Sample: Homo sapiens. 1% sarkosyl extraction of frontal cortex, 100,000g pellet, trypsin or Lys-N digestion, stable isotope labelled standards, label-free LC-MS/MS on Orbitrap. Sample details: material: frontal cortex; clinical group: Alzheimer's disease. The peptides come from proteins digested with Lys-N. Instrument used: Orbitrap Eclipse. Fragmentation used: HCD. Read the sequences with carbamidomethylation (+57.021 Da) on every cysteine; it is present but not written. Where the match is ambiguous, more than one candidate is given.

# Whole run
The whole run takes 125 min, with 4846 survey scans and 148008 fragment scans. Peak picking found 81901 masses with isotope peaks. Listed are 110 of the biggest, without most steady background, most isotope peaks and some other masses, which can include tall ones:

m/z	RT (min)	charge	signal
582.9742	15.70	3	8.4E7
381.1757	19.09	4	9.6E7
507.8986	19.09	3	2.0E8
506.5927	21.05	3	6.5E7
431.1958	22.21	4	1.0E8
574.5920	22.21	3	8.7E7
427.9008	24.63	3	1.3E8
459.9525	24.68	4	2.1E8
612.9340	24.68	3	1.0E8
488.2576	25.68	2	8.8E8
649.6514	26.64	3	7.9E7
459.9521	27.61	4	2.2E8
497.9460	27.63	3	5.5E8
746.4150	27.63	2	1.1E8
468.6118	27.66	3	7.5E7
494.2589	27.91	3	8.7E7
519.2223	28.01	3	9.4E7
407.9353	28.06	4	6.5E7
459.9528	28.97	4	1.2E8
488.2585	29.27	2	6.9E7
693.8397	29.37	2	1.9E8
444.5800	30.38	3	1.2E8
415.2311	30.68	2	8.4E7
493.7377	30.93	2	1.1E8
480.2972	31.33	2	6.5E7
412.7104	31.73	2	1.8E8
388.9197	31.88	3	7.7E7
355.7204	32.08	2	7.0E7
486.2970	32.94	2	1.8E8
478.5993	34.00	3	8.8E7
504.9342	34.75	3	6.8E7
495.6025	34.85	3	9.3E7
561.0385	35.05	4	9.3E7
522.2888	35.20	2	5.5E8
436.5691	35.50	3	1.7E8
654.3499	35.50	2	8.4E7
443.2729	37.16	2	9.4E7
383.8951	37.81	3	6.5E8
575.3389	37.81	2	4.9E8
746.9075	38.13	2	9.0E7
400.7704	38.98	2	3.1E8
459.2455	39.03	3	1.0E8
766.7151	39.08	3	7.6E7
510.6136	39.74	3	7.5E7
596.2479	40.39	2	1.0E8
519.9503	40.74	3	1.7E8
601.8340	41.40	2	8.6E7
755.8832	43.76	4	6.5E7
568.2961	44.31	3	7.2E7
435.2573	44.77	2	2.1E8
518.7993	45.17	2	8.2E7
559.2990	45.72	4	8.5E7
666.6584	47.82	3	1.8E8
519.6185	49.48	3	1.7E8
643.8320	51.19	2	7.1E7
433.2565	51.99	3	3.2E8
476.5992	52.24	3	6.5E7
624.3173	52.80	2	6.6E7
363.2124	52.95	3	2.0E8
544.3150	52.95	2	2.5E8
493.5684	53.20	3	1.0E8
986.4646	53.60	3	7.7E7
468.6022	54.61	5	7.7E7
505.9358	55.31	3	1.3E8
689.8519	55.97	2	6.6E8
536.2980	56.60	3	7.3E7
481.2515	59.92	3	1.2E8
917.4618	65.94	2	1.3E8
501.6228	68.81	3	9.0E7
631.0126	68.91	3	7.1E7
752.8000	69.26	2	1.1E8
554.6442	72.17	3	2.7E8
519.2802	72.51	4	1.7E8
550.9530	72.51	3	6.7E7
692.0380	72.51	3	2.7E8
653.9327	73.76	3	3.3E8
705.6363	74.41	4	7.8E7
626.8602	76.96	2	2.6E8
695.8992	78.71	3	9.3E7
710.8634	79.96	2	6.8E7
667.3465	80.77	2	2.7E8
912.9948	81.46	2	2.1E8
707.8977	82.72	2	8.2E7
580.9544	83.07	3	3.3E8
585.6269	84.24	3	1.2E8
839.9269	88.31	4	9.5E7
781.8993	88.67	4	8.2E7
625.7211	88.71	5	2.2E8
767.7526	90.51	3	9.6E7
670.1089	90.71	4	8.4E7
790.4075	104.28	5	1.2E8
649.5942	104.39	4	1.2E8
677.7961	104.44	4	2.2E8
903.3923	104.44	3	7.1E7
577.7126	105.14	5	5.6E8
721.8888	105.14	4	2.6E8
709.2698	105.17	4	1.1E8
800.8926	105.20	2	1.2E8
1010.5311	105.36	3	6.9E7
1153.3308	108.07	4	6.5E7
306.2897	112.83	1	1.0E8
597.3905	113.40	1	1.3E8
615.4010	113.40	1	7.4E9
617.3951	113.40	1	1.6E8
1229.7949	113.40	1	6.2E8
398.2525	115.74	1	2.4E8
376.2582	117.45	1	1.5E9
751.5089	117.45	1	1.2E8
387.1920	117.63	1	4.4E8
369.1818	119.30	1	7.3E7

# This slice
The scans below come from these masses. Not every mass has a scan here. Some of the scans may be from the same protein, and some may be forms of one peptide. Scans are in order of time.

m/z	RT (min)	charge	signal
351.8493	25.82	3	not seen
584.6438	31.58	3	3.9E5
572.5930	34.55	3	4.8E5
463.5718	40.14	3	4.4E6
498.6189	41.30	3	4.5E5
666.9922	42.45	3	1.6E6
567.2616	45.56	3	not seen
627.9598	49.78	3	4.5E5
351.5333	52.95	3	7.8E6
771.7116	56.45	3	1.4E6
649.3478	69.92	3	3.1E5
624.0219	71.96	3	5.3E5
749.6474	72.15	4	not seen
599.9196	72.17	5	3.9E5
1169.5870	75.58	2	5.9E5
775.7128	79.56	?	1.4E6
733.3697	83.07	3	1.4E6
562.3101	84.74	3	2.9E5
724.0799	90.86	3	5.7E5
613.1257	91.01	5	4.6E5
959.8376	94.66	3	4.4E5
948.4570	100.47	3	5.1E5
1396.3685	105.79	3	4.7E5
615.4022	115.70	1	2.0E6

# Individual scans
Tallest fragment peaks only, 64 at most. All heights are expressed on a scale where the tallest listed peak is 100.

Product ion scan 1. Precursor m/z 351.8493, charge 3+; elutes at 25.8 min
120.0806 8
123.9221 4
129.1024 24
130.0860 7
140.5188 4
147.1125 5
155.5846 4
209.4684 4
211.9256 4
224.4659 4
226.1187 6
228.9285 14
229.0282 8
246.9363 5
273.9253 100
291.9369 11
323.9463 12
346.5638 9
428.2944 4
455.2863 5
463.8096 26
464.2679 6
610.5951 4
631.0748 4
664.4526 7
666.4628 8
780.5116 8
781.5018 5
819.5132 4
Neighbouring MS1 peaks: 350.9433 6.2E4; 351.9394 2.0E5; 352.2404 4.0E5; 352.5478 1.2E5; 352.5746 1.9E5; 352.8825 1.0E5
Marked peaks: no ion series assigned
Peptide candidates: unknown

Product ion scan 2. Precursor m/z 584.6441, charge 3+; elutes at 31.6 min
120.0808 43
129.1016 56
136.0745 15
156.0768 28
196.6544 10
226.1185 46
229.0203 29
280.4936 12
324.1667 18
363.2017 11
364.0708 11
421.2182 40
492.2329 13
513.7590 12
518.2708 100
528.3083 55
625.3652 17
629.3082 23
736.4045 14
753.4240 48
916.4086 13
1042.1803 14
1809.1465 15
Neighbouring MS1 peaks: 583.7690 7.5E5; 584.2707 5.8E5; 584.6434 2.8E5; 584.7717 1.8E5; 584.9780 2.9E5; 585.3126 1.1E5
Marked peaks: 156.0768: y1 +H | 324.1667: y3 +PA | 421.2182: y4 +P | 518.2708: y5 +P | 528.3083: b5 | 625.3652: b6 +P | 753.4240: b7 +Q | 629.3082: y6-NH3 | 226.1185: int PQ | 363.2017: int PPPA
Peptide candidates:
1. KAQSLPQPQQQPPPAH	fairly confident, 90%
Protein: Rap guanine nucleotide exchange factor 2 (RAPGEF2, Q9Y4G8)

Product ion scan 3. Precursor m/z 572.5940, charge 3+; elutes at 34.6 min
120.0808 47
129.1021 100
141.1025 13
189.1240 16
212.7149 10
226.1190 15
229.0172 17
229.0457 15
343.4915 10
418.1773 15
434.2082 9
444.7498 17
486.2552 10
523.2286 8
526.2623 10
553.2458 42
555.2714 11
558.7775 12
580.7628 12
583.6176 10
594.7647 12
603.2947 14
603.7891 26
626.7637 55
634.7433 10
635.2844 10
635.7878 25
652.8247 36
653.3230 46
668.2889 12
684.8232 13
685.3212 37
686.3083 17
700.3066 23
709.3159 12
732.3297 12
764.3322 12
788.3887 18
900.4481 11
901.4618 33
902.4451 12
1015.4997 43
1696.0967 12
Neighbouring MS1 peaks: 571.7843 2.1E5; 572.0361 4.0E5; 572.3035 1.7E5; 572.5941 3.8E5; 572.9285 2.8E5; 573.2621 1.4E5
Marked peaks: 189.1240: y2 +IG | 553.2458: b10++ | 626.7637: b11++ +M[+15.9949] | 700.3066: b12++ +F | 764.3322: b13++ +Q | 120.0808: b2-H2O++
Peptide candidates:
1. KQSSSSRDDNM[+15.9949]FQIG	fairly confident, 90%
Protein: Activated RNA polymerase II transcriptional coactivator p15 (SUB1, P53999)

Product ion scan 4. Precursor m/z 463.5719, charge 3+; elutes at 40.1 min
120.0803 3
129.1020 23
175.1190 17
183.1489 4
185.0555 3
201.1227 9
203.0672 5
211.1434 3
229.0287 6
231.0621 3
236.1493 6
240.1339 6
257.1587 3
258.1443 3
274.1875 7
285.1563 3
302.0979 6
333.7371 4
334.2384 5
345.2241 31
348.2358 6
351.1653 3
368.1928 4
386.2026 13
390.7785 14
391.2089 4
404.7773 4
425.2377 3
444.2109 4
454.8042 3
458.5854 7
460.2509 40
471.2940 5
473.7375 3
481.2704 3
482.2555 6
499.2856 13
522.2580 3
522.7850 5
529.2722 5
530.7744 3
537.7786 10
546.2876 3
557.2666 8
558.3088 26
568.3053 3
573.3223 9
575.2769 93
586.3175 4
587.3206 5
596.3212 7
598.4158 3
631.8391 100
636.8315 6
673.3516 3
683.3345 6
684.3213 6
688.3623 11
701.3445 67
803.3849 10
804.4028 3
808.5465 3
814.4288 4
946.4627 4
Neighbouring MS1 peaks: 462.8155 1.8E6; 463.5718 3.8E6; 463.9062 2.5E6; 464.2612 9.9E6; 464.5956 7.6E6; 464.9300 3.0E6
Marked peaks: 175.1190: y1 +R | 274.1875: y2 +V | 345.2241: y3 +A | 460.2509: y4 +D | 575.2769: y5 +D | 688.3623: y6 +I | 803.3849: y7 +D | 258.1443: b2 +KE | 386.2026: b3 +Q | 499.2856: b4 +I | 586.3175: b5 +S | 701.3445: b6 +D | 814.4288: b7 +I | 257.1587: y2-NH3 | 557.2666: y5-H2O | 240.1339: b2-H2O | 368.1928: b3-H2O | 482.2555: b4-NH3 | 568.3053: b5-H2O | 683.3345: b6-H2O | 684.3213: b6-NH3 | 471.2940: a4 | 673.3516: a6 | 185.0555: int SD-H2O | 201.1227: int IS | 203.0672: int SD | 231.0621: int DD | 302.0979: int DDA | 444.2109: int QISD
Peptide candidates:
1. KEQISDIDDAVR	confident, 99%
Protein: Activated RNA polymerase II transcriptional coactivator p15 (SUB1, P53999)

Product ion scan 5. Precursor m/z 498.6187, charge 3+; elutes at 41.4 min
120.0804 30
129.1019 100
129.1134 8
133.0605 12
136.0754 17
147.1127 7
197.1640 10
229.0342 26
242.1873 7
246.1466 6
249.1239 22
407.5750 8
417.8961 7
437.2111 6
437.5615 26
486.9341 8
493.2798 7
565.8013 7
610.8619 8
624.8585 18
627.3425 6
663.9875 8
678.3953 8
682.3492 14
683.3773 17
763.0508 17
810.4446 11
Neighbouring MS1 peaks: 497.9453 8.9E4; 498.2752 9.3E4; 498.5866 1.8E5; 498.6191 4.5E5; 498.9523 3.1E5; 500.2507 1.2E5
Marked peaks: 133.0605: y1 +N | 246.1466: y2 +L | 682.3492: y6 | 810.4446: y7 +K | 683.3773: y12++ | 242.1873: b2 +KI | 624.8585: b11++ | 437.2111: y4-NH3
Peptide candidates:
1. KINSQIKIDAHLN	confident, 99%
Protein: Ubiquitin-like modifier-activating enzyme 6 (UBA6, A0AVT1)

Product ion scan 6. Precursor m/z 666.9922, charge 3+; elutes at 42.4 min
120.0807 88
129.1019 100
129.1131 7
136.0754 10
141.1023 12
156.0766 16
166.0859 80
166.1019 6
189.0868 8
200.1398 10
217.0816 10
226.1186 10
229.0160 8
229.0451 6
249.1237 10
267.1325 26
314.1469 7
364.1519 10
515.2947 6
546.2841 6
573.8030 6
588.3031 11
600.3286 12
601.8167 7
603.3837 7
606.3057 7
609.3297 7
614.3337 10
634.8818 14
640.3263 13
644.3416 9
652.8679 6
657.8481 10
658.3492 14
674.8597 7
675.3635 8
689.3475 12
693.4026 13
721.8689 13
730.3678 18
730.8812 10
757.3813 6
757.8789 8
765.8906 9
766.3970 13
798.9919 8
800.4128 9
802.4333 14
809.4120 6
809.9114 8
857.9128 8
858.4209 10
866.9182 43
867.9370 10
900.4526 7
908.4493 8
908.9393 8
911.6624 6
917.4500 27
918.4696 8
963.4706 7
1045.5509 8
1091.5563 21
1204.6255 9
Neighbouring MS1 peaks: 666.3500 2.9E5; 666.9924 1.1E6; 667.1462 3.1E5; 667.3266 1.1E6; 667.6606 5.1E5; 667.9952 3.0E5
Marked peaks: 166.0859: y1 +F | 267.1325: y2 +T | 166.1019: b3++ +KTT | 588.3031: b5 +QE | 689.3475: b6 +T | 802.4333: b7 +I | 917.4500: b8 +D | 1045.5509: b9 +K | 573.8030: b10++ +T | 609.3297: b11++ +A | 730.3678: b13++ +NQ | 765.8906: b14++ +A | 809.4120: b15++ +S | 866.9182: b16++ +D | 249.1237: y2-H2O | 364.1519: y3-H2O | 600.3286: b11-H2O++ | 721.8689: b13-NH3++ | 757.3813: b14-NH3++ | 800.4128: b15-H2O++ | 857.9128: b16-H2O++ | 858.4209: b16-NH3++ | 908.4493: b17-H2O++ | 908.9393: b17-NH3++ | 189.0868: int DT-CO | 217.0816: int DT | 314.1469: int ANQ | 120.0807: immonium F | 757.8789: b14-NH3++ isotope | 766.3970: b14++ isotope | 809.9114: b15++ isotope
Peptide candidates:
1. KTTQETIDKTANQASDTF	confident, 99%
Protein: Adipogenesis regulatory factor (ADIRF, Q15847)

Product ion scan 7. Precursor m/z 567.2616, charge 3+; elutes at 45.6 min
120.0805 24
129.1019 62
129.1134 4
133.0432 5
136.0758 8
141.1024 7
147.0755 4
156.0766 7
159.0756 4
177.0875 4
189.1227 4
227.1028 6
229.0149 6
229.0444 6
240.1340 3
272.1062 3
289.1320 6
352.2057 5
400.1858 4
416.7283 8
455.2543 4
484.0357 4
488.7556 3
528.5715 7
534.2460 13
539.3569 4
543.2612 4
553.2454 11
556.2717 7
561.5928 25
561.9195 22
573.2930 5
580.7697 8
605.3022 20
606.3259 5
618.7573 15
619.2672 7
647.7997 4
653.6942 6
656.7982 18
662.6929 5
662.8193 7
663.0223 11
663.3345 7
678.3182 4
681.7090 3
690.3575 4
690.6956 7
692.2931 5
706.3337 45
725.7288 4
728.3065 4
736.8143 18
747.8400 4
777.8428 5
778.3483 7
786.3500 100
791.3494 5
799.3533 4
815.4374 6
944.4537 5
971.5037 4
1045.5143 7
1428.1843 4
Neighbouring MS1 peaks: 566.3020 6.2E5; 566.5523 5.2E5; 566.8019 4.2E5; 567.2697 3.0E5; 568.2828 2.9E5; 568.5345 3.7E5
Against scan 3, this peptide measures about 16.00 Da lighter. Recurring here: that scan's b10++ and y2. Moved by the same mass, divided by the ion's charge: that scan's b11++ to 618.7573, b12++ to 692.2931.
Marked peaks: 189.1227: y2 +IG | 786.3500: y14++ | 553.2454: b10++ | 618.7573: b11++ +M | 692.2931: b12++ +F | 777.8428: y14-NH3++ | 240.1340: b2-NH3 | 120.0805: b2-H2O++ | 561.5928: prec-NH3+++ | 129.1134: immonium R | 778.3483: y14-NH3++ isotope
Peptide candidates:
1. KQSSSSRDDNMFQIG	fairly confident, 90%
Protein: Activated RNA polymerase II transcriptional coactivator p15 (SUB1, P53999)

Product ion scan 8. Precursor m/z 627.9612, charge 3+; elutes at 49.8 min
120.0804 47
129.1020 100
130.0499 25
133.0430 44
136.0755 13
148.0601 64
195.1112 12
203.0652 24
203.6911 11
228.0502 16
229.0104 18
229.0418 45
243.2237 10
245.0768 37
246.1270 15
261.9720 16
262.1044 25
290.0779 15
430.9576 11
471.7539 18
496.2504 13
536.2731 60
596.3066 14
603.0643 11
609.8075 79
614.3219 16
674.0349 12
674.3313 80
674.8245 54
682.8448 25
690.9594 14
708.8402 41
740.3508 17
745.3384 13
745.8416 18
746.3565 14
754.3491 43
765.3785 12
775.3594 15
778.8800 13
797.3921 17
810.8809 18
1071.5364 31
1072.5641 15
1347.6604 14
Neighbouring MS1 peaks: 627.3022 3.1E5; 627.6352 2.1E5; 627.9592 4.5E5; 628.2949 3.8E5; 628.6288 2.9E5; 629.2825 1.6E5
Marked peaks: 148.0601: y1 +E | 262.1044: y2 +N | 471.7539: b9++ | 1071.5364: b10 +E | 536.2731: b10++ | 609.8075: b11++ +F | 1347.6604: b12 +E | 674.3313: b12++ | 754.3491: b13++ +C | 810.8809: b14++ +I | 130.0499: y1-H2O | 245.0768: y2-NH3 | 745.3384: b13-H2O++ | 745.8416: b13-NH3++ | 290.0779: int EC | 120.0804: immonium F | 133.0430: immonium C(cam)
Peptide candidates:
1. KEASRSSPVEFECINE	fairly confident, 90%
Protein: Copine-3 (CPNE3, O75131)

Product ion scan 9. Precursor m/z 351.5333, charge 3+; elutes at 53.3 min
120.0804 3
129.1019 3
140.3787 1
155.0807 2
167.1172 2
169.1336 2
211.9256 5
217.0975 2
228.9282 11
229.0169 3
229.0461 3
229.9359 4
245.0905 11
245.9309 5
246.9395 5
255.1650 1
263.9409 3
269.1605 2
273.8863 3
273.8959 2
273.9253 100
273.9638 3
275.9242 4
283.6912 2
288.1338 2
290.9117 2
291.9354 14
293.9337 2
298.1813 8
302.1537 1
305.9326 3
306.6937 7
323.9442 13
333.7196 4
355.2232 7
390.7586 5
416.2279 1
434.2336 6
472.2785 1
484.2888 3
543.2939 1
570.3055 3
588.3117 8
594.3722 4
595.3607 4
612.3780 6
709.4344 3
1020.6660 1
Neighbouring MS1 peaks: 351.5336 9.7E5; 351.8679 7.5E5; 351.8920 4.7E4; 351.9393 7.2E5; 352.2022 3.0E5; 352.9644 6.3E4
Marked peaks: no ion series assigned
Peptide candidates: no confident match

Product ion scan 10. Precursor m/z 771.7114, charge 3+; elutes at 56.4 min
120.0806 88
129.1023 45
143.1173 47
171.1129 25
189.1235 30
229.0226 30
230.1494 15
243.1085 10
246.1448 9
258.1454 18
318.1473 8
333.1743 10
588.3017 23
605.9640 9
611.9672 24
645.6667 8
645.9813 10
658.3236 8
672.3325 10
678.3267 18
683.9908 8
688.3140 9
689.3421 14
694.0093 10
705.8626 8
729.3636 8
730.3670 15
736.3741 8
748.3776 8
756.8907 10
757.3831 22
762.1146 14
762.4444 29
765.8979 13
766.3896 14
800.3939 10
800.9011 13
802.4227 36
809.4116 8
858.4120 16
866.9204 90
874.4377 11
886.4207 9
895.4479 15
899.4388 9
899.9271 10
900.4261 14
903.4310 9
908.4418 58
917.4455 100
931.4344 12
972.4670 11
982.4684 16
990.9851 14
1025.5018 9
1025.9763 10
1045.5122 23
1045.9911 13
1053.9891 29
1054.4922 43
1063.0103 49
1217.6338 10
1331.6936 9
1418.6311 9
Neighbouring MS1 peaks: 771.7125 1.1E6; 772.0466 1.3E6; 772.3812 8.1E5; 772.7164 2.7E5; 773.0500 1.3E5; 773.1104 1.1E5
Relative to scan 6, this peptide measures about 314.16 Da heavier. Recurring here: that scan's b5, b6, b7, b8, b13++, b14++, b15++ and b16++.
Marked peaks: 189.1235: y2 +IG | 246.1448: y3 +G | 333.1743: y4 +S | 230.1494: b2 +KT | 588.3017: b5 +TQE | 689.3421: b6 +T | 802.4227: b7 +I | 917.4455: b8 +D | 1217.6338: b11 +KTA | 1331.6936: b12 +N | 730.3670: b13++ +Q | 765.8979: b14++ +A | 809.4116: b15++ +S | 866.9204: b16++ +D | 990.9851: b18++ +TF | 1063.0103: b20++ +SG | 171.1129: y2-H2O | 672.3325: b6-NH3 | 899.4388: b8-H2O | 900.4261: b8-NH3 | 756.8907: b14-H2O++ | 757.3831: b14-NH3++ | 800.3939: b15-H2O++ | 800.9011: b15-NH3++ | 858.4120: b16-NH3++ | 908.4418: b17-H2O++ | 982.4684: b18-NH3++ | 1025.5018: b19-H2O++ | 1025.9763: b19-NH3++ | 1053.9891: b20-H2O++ | 1054.4922: b20-NH3++ | 243.1085: int NQ | 258.1454: int SGI | 120.0806: immonium F
Peptide candidates:
1. KTTQETIDKTANQASDTFSGIG	confident, 99%
Protein: Adipogenesis regulatory factor (ADIRF, Q15847)

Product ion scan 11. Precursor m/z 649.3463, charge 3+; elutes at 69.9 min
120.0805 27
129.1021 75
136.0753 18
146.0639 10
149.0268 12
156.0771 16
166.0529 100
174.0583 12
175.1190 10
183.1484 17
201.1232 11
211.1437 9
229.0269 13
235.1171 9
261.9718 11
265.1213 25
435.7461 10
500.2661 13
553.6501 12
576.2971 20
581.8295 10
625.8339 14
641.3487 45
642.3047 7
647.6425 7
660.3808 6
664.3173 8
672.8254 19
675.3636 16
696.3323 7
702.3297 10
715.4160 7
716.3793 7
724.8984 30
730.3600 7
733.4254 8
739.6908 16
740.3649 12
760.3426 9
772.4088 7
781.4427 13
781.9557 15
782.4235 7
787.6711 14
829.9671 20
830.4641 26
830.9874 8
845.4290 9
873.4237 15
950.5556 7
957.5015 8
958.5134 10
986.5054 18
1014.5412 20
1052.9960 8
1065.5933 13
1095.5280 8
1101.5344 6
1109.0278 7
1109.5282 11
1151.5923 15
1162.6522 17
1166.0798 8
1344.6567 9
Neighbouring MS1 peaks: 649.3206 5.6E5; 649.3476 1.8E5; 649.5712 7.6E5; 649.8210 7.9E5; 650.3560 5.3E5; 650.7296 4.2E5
Marked peaks: 175.1190: y1 +R | 715.4160: y6 | 957.5015: y10 | 1014.5412: y11 +G | 1151.5923: y12 +H | 576.2971: y12++ | 625.8339: y13++ +V | 675.3636: y14++ +V | 724.8984: y15++ +V | 781.4427: y16++ +I | 829.9671: y17++ +P | 553.6501: y17+++ | 174.0583: b1 +[+42.0106]-M | 716.3793: y15-NH3++ | 146.0639: a1 | 830.4641: y17++ isotope
Peptide candidates:
1. [+42.0106]-MNPIVVVHGGGAGPISKDR	confident, 99%
Protein: Isoaspartyl peptidase/L-asparaginase (ASRGL1, Q7L266)

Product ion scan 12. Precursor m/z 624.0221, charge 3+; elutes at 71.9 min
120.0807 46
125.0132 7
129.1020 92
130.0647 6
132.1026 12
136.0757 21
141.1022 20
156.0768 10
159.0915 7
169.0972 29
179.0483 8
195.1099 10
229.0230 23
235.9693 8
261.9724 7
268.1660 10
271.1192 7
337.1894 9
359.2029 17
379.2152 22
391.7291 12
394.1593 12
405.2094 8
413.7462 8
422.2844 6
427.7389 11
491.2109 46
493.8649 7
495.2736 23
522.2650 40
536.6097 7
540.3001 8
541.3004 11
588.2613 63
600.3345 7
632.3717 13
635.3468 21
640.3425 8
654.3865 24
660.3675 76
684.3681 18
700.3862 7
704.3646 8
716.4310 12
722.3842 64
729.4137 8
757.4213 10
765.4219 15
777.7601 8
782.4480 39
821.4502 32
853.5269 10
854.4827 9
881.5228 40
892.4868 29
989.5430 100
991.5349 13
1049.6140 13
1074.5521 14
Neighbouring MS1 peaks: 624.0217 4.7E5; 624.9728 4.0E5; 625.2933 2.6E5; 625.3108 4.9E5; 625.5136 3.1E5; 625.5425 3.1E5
Marked peaks: 359.2029: y3 +PSR | 522.2650: y4 +Y | 635.3468: y5 +L | 722.3842: y6 +S | 821.4502: y7 +V | 892.4868: y8 +A | 989.5430: y9 +P | 495.2736: y9++ | 541.3004: b5 | 654.3865: b6 +L | 782.4480: b7 +Q | 391.7291: b7++ | 881.5228: b8 +V | 1049.6140: b10 +PA | 704.3646: y6-H2O | 600.3345: y11-NH3++ | 765.4219: b7-NH3 | 853.5269: a8 | 141.1022: int PA-CO | 169.0972: int PA | 268.1660: int VPA | 136.0757: immonium Y
Peptide candidates:
1. KINQGLQVPAVSLYPSR	confident, 99%
Protein: Rap guanine nucleotide exchange factor 2 (RAPGEF2, Q9Y4G8)

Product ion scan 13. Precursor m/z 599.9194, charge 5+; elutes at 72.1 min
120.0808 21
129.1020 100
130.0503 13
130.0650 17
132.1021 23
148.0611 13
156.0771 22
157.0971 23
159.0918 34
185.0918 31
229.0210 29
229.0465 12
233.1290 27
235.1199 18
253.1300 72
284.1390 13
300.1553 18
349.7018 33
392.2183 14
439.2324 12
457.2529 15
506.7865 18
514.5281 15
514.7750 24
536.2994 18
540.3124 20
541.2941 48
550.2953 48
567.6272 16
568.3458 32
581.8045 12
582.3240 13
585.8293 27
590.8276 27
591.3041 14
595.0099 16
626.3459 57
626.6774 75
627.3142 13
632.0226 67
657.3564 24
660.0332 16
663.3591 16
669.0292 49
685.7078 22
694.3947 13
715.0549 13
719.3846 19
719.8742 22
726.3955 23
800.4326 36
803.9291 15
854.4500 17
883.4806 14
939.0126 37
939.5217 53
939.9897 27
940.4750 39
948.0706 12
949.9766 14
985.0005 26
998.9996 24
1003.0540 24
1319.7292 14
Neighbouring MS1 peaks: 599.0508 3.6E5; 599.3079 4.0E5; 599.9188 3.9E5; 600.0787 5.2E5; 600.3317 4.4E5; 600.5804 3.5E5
Marked peaks: 156.0771: y1 +H | 253.1300: y2 +P | 439.2324: y4 +SV | 581.8045: y11++ | 800.4326: y15++ | 685.7078: y20+++ | 540.3124: b5 | 726.3955: b6 +W | 854.4500: b7 +Q | 235.1199: y2-H2O | 159.0918: immonium W
Peptide candidates:
1. KISNPWQSPSGTLPALRTSHGEVISVPH	fairly confident, 90%
Protein: Metaxin-1 (MTX1, Q13505)

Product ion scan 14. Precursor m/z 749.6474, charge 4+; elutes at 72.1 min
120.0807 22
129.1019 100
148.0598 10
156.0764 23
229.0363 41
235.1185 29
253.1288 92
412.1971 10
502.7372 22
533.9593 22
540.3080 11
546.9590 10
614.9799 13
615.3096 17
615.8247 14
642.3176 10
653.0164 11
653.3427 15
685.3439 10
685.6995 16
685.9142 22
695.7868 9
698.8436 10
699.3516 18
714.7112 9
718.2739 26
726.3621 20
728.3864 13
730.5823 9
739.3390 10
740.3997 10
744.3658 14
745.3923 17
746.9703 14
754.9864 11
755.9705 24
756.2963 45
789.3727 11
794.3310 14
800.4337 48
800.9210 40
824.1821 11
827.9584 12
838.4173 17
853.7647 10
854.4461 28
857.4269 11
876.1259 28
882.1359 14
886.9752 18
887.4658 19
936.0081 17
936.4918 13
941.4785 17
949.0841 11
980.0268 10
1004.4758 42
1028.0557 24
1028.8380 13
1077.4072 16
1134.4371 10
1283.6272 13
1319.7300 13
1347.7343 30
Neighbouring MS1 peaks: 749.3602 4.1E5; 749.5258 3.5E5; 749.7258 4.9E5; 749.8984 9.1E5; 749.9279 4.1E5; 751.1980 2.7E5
Same neutral mass as scan 13, at another charge and at about the same time. The peaks in common include scan 13's b5, b7, y1, y2, y15++ and y20+++.
Marked peaks: 156.0764: y1 +H | 253.1288: y2 +P | 800.4337: y15++ | 533.9593: y15+++ | 936.0081: y18++ +GTL | 653.3427: y19+++ +S | 1028.0557: y20++ +P | 685.6995: y20+++ | 714.7112: y21+++ +S | 540.3080: b5 | 854.4461: b7 +WQ | 941.4785: b8 +S | 1283.6272: b12 | 642.3176: b12++ | 882.1359: b25+++ | 235.1185: y2-H2O | 745.3923: prec-NH3++++ | 412.1971: int PWQ
Peptide candidates:
1. KISNPWQSPSGTLPALRTSHGEVISVPH	fairly confident, 90%
Protein: Metaxin-1 (MTX1, Q13505)

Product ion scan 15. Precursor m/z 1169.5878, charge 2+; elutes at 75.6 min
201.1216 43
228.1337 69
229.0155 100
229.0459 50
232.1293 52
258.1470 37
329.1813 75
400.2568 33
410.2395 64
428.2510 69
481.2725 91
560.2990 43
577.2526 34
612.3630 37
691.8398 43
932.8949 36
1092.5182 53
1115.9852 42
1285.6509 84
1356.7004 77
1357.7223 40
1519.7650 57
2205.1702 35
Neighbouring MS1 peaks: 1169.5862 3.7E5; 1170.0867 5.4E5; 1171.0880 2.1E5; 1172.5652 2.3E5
Marked peaks: 232.1293: y2 +VN | 560.2990: y6 | 201.1216: b2 +TV | 258.1470: b3 +G | 329.1813: b4 +A | 428.2510: b5 +V | 612.3630: b7 +AL | 1285.6509: b13 | 1356.7004: b14 +A | 1519.7650: b15 +Y | 410.2395: b5-H2O | 481.2725: b6-H2O | 400.2568: a5 | 228.1337: int VGA
Peptide candidates:
1. TVGAVALDCKGNVAYATSTGGIVN	fairly confident, 90%
Protein: Isoaspartyl peptidase/L-asparaginase (ASRGL1, Q7L266)

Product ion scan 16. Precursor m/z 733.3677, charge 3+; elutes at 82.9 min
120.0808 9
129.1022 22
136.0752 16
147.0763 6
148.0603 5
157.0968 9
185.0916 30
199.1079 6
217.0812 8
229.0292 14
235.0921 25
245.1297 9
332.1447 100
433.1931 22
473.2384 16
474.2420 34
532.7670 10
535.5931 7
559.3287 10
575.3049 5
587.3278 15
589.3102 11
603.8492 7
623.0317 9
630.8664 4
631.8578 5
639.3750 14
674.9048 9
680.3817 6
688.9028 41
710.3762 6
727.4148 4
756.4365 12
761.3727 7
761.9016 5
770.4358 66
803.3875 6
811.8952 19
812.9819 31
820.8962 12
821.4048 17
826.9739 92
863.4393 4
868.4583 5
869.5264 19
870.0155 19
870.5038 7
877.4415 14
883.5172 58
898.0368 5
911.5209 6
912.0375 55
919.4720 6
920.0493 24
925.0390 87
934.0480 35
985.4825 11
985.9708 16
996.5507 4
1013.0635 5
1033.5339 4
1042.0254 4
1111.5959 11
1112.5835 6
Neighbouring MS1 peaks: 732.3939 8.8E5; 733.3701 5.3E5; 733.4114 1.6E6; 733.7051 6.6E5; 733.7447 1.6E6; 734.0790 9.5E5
Marked peaks: 996.5507: b9 | 1111.5959: b10 +D | 820.8962: b15++ | 877.4415: b16++ +I | 985.4825: b18++ +TD | 1042.0254: b19++ +L | 761.3727: b14-H2O++ | 811.8952: b15-H2O++ | 120.0808: immonium F | 821.4048: b15++ isotope
Peptide candidates:
1. KDGKLHFGIDPDDTTITDLP	fairly confident, 90%
Protein: Isoaspartyl peptidase/L-asparaginase (ASRGL1, Q7L266)

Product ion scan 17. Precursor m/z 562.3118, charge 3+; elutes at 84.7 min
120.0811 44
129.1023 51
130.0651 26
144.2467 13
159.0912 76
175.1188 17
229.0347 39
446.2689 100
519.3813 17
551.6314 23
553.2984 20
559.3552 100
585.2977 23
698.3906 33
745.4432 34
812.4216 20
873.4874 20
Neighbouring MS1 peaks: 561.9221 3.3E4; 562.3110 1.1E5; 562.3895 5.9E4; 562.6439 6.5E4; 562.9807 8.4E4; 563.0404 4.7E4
Marked peaks: 175.1188: y1 +R | 446.2689: y4 +SAL | 559.3552: y5 +L | 745.4432: y6 +W | 873.4874: y7 +Q | 585.2977: b5 | 698.3906: b6 +L | 812.4216: b7 +N | 159.0912: immonium W
Peptide candidates:
1. KNVNELNQWLSALR	fairly confident, 90%
Protein: RasGAP-activating-like protein 1 (RASAL1, O95294)

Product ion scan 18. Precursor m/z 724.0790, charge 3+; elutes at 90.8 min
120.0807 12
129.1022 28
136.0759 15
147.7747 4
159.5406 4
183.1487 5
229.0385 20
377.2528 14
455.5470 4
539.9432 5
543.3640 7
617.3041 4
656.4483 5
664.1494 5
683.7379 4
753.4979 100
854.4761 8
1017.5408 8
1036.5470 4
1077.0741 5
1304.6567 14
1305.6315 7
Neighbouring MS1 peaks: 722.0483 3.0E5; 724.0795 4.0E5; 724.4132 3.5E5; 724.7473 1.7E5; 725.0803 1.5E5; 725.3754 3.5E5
Marked peaks: 543.3640: y5 | 656.4483: y6 +I | 753.4979: y7 +P | 377.2528: y7++ | 854.4761: b8 | 1017.5408: b9 +Y | 617.3041: b11++ +SE | 1304.6567: b12 +A | 136.0759: immonium Y
Peptide candidates:
1. KVLAQQGEYSEAIPILRAAL	fairly confident, 90%
Protein: Peptidyl-prolyl cis-trans isomerase FKBP8 (FKBP8, Q14318)

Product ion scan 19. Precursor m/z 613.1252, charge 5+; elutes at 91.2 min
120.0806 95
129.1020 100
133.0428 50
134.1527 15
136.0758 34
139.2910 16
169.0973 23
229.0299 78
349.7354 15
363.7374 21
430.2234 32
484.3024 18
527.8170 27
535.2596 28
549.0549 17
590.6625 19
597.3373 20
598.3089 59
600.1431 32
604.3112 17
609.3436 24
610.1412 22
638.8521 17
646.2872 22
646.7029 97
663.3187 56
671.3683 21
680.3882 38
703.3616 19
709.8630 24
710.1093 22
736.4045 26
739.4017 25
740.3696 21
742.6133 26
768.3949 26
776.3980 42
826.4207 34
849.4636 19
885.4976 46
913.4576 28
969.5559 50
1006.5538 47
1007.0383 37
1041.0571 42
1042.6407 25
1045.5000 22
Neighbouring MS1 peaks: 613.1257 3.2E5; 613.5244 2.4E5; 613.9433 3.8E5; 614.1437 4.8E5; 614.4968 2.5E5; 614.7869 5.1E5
Marked peaks: 535.2596: y4 | 663.3187: y5 +Q | 776.3980: y6 +I | 363.7374: b6++ | 484.3024: b8++ +LQ | 527.8170: b9++ +S | 885.4976: b15++ | 590.6625: b15+++ | 1006.5538: b17++ +LE | 671.3683: b17+++ | 129.1020: y1-H2O | 646.2872: y5-NH3 | 120.0806: immonium F | 133.0428: immonium C(cam)
Peptide candidates:
1. KRVTQILQSPAFREDLECLIQEQMK selected as M+1	fairly confident, 90%
Protein: Gamma-adducin (ADD3, Q9UEY8)

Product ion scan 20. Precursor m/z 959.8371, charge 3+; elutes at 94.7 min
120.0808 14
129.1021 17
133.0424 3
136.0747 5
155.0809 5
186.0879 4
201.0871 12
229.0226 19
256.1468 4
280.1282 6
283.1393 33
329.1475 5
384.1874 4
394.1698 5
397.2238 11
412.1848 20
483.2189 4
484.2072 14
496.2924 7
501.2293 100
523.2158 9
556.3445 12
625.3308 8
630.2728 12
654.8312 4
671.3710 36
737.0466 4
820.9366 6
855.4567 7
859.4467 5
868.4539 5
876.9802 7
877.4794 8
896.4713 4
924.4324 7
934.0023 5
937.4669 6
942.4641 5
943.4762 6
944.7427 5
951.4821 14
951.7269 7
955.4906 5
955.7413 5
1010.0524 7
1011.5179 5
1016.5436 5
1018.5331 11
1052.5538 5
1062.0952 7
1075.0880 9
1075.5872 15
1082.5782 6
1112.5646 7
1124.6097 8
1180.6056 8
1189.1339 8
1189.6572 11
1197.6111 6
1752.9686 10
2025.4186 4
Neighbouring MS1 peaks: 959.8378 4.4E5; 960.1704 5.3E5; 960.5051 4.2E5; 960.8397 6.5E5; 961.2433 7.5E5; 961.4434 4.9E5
Marked peaks: 501.2293: y5 | 630.2728: y6 +E | 556.3445: b5 | 671.3710: b6 +D | 855.4567: b8 +PS | 1112.5646: b10 +EQ | 1752.9686: b16 | 876.9802: b16++ | 1018.5331: b18++ +PW | 1075.0880: b19++ +I | 1124.6097: b20++ +V | 1189.1339: b21++ +E | 201.0871: y2-H2O | 329.1475: y3-H2O | 483.2189: y5-H2O | 484.2072: y5-NH3 | 868.4539: b16-NH3++ | 1180.6056: b21-NH3++ | 155.0809: int PG | 186.0879: int AN | 283.1393: int PGQ | 397.2238: int LPW | 412.1848: int EPGQ | 496.2924: int PWIV | 625.3308: int PWIVE | 877.4794: b16++ isotope | 1075.5872: b19++ isotope
Peptide candidates:
1. KSVQIDPSEQKTLANLPWIVEPGQEA	fairly confident, 90%
Protein: Isoform 3 of Ankyrin repeat and sterile alpha motif domain-containing protein 1B (ANKS1B, Q7Z6G8-3) (or a close relative)

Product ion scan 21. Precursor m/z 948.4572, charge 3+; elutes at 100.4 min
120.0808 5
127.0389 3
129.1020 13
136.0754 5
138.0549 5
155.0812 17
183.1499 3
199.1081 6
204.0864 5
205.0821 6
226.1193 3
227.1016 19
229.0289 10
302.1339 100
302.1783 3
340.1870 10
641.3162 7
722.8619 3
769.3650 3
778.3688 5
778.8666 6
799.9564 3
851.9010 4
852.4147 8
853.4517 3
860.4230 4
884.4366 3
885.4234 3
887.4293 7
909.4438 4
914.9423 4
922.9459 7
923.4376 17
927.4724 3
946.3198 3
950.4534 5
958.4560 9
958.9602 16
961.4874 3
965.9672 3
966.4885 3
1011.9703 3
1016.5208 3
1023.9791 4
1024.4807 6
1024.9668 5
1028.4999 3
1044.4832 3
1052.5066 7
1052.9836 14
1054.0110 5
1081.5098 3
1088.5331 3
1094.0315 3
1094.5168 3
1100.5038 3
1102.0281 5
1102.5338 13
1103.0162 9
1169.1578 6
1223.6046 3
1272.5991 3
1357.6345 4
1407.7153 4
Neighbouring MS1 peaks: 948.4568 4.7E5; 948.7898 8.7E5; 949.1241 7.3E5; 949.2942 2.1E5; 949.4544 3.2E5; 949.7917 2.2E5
Marked peaks: 205.0821: y2 +GE | 302.1339: y3 +P | 641.3162: y6 +PEI | 884.4366: b7 | 1100.5038: b9 +TD | 778.3688: b14++ | 851.9010: b15++ +F | 887.4293: b16++ +A | 922.9459: b17++ +A | 958.4560: b18++ +A | 1023.9791: b19++ +M | 1052.5066: b20++ +G | 1102.0281: b21++ +V | 769.3650: b14-H2O++ | 340.1870: int PEI | 120.0808: immonium F | 778.8666: b14++ isotope | 958.9602: b18++ isotope | 1024.4807: b19++ isotope
Peptide candidates:
1. KTPHCFLTDQGAAQFAAAMGVPEIPGE	fairly confident, 90%
Protein: Isoaspartyl peptidase/L-asparaginase (ASRGL1, Q7L266)

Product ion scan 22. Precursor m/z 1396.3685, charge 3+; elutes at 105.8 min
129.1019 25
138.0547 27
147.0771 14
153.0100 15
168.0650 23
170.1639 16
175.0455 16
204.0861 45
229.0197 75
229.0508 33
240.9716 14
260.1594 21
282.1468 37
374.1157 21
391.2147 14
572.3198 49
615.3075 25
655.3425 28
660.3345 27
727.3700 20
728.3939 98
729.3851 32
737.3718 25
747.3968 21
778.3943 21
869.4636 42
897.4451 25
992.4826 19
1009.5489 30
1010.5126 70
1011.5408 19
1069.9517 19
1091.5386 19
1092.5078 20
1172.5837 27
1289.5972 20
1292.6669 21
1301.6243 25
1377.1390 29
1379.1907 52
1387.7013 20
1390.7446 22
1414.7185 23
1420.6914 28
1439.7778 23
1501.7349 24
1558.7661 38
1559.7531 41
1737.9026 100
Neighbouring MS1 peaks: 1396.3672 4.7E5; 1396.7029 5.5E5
Marked peaks: 147.0771: y1 +Q | 260.1594: y2 +L | 1172.5837: y9 | 1301.6243: y10 +E | 1414.7185: y11 +L | 1501.7349: y12 +S | 1558.7661: y13 +G | 572.3198: b5 | 1439.7778: b13 | 655.3425: b12-NH3++
Peptide candidates:
1. KCGILPISQESLLLGDVAYYDYQGSLEEQEERIQLQ selected as M+2	fairly confident, 90%
Protein: Gamma-adducin (ADD3, Q9UEY8)

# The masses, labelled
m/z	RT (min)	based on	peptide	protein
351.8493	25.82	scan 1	no label	-
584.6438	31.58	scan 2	KAQSLPQPQQQPPPAH	RAPGEF2
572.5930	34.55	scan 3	KQSSSSRDDNM[+15.9949]FQIG	SUB1
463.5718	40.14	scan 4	KEQISDIDDAVR	SUB1
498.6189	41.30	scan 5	KINSQIKIDAHLN	UBA6
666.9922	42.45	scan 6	KTTQETIDKTANQASDTF	ADIRF
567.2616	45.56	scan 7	KQSSSSRDDNMFQIG	SUB1
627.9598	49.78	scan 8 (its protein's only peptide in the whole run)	KEASRSSPVEFECINE	CPNE3 (rests on one peptide)
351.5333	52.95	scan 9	no label	-
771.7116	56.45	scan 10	KTTQETIDKTANQASDTFSGIG	ADIRF
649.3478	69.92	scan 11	[+42.0106]-MNPIVVVHGGGAGPISKDR	ASRGL1
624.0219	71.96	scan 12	KINQGLQVPAVSLYPSR	RAPGEF2
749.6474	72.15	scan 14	KISNPWQSPSGTLPALRTSHGEVISVPH	MTX1
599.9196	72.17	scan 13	KISNPWQSPSGTLPALRTSHGEVISVPH	MTX1
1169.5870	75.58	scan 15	TVGAVALDCKGNVAYATSTGGIVN	ASRGL1
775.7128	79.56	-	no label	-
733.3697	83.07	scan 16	KDGKLHFGIDPDDTTITDLP	ASRGL1
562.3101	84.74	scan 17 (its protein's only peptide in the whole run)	KNVNELNQWLSALR	RASAL1 (rests on one peptide)
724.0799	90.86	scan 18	KVLAQQGEYSEAIPILRAAL	FKBP8
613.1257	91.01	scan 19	KRVTQILQSPAFREDLECLIQEQMK selected as M+1	ADD3
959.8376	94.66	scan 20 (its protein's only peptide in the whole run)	KSVQIDPSEQKTLANLPWIVEPGQEA	ANKS1B (or a close relative) (rests on one peptide)
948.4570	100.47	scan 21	KTPHCFLTDQGAAQFAAAMGVPEIPGE	ASRGL1
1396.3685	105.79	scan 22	KCGILPISQESLLLGDVAYYDYQGSLEEQEERIQLQ selected as M+2	ADD3
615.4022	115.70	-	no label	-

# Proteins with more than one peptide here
- Scans 2 and 12: 2 peptides of Rap guanine nucleotide exchange factor 2 (RAPGEF2, Q9Y4G8). These scans cover residues 1033-1065 of its 1499 residues.
- Scans 3, 4 and 7: 2 peptides of Activated RNA polymerase II transcriptional coactivator p15 (SUB1, P53999). These scans cover residues 53-67 and 114-125 of its 127 residues.
- Scans 6 and 10: 2 peptides of Adipogenesis regulatory factor (ADIRF, Q15847). These scans cover residues 48-69 of its 76 residues.
- Scans 11, 15, 16 and 21: 4 peptides of Isoaspartyl peptidase/L-asparaginase (ASRGL1, Q7L266). These scans cover residues 1-19, 111-137, 168-191 and 289-308 of its 308 residues.
- Scans 19 and 22: 2 peptides of Gamma-adducin (ADD3, Q9UEY8). These scans cover residues 56-80 and 244-279 of its 706 residues.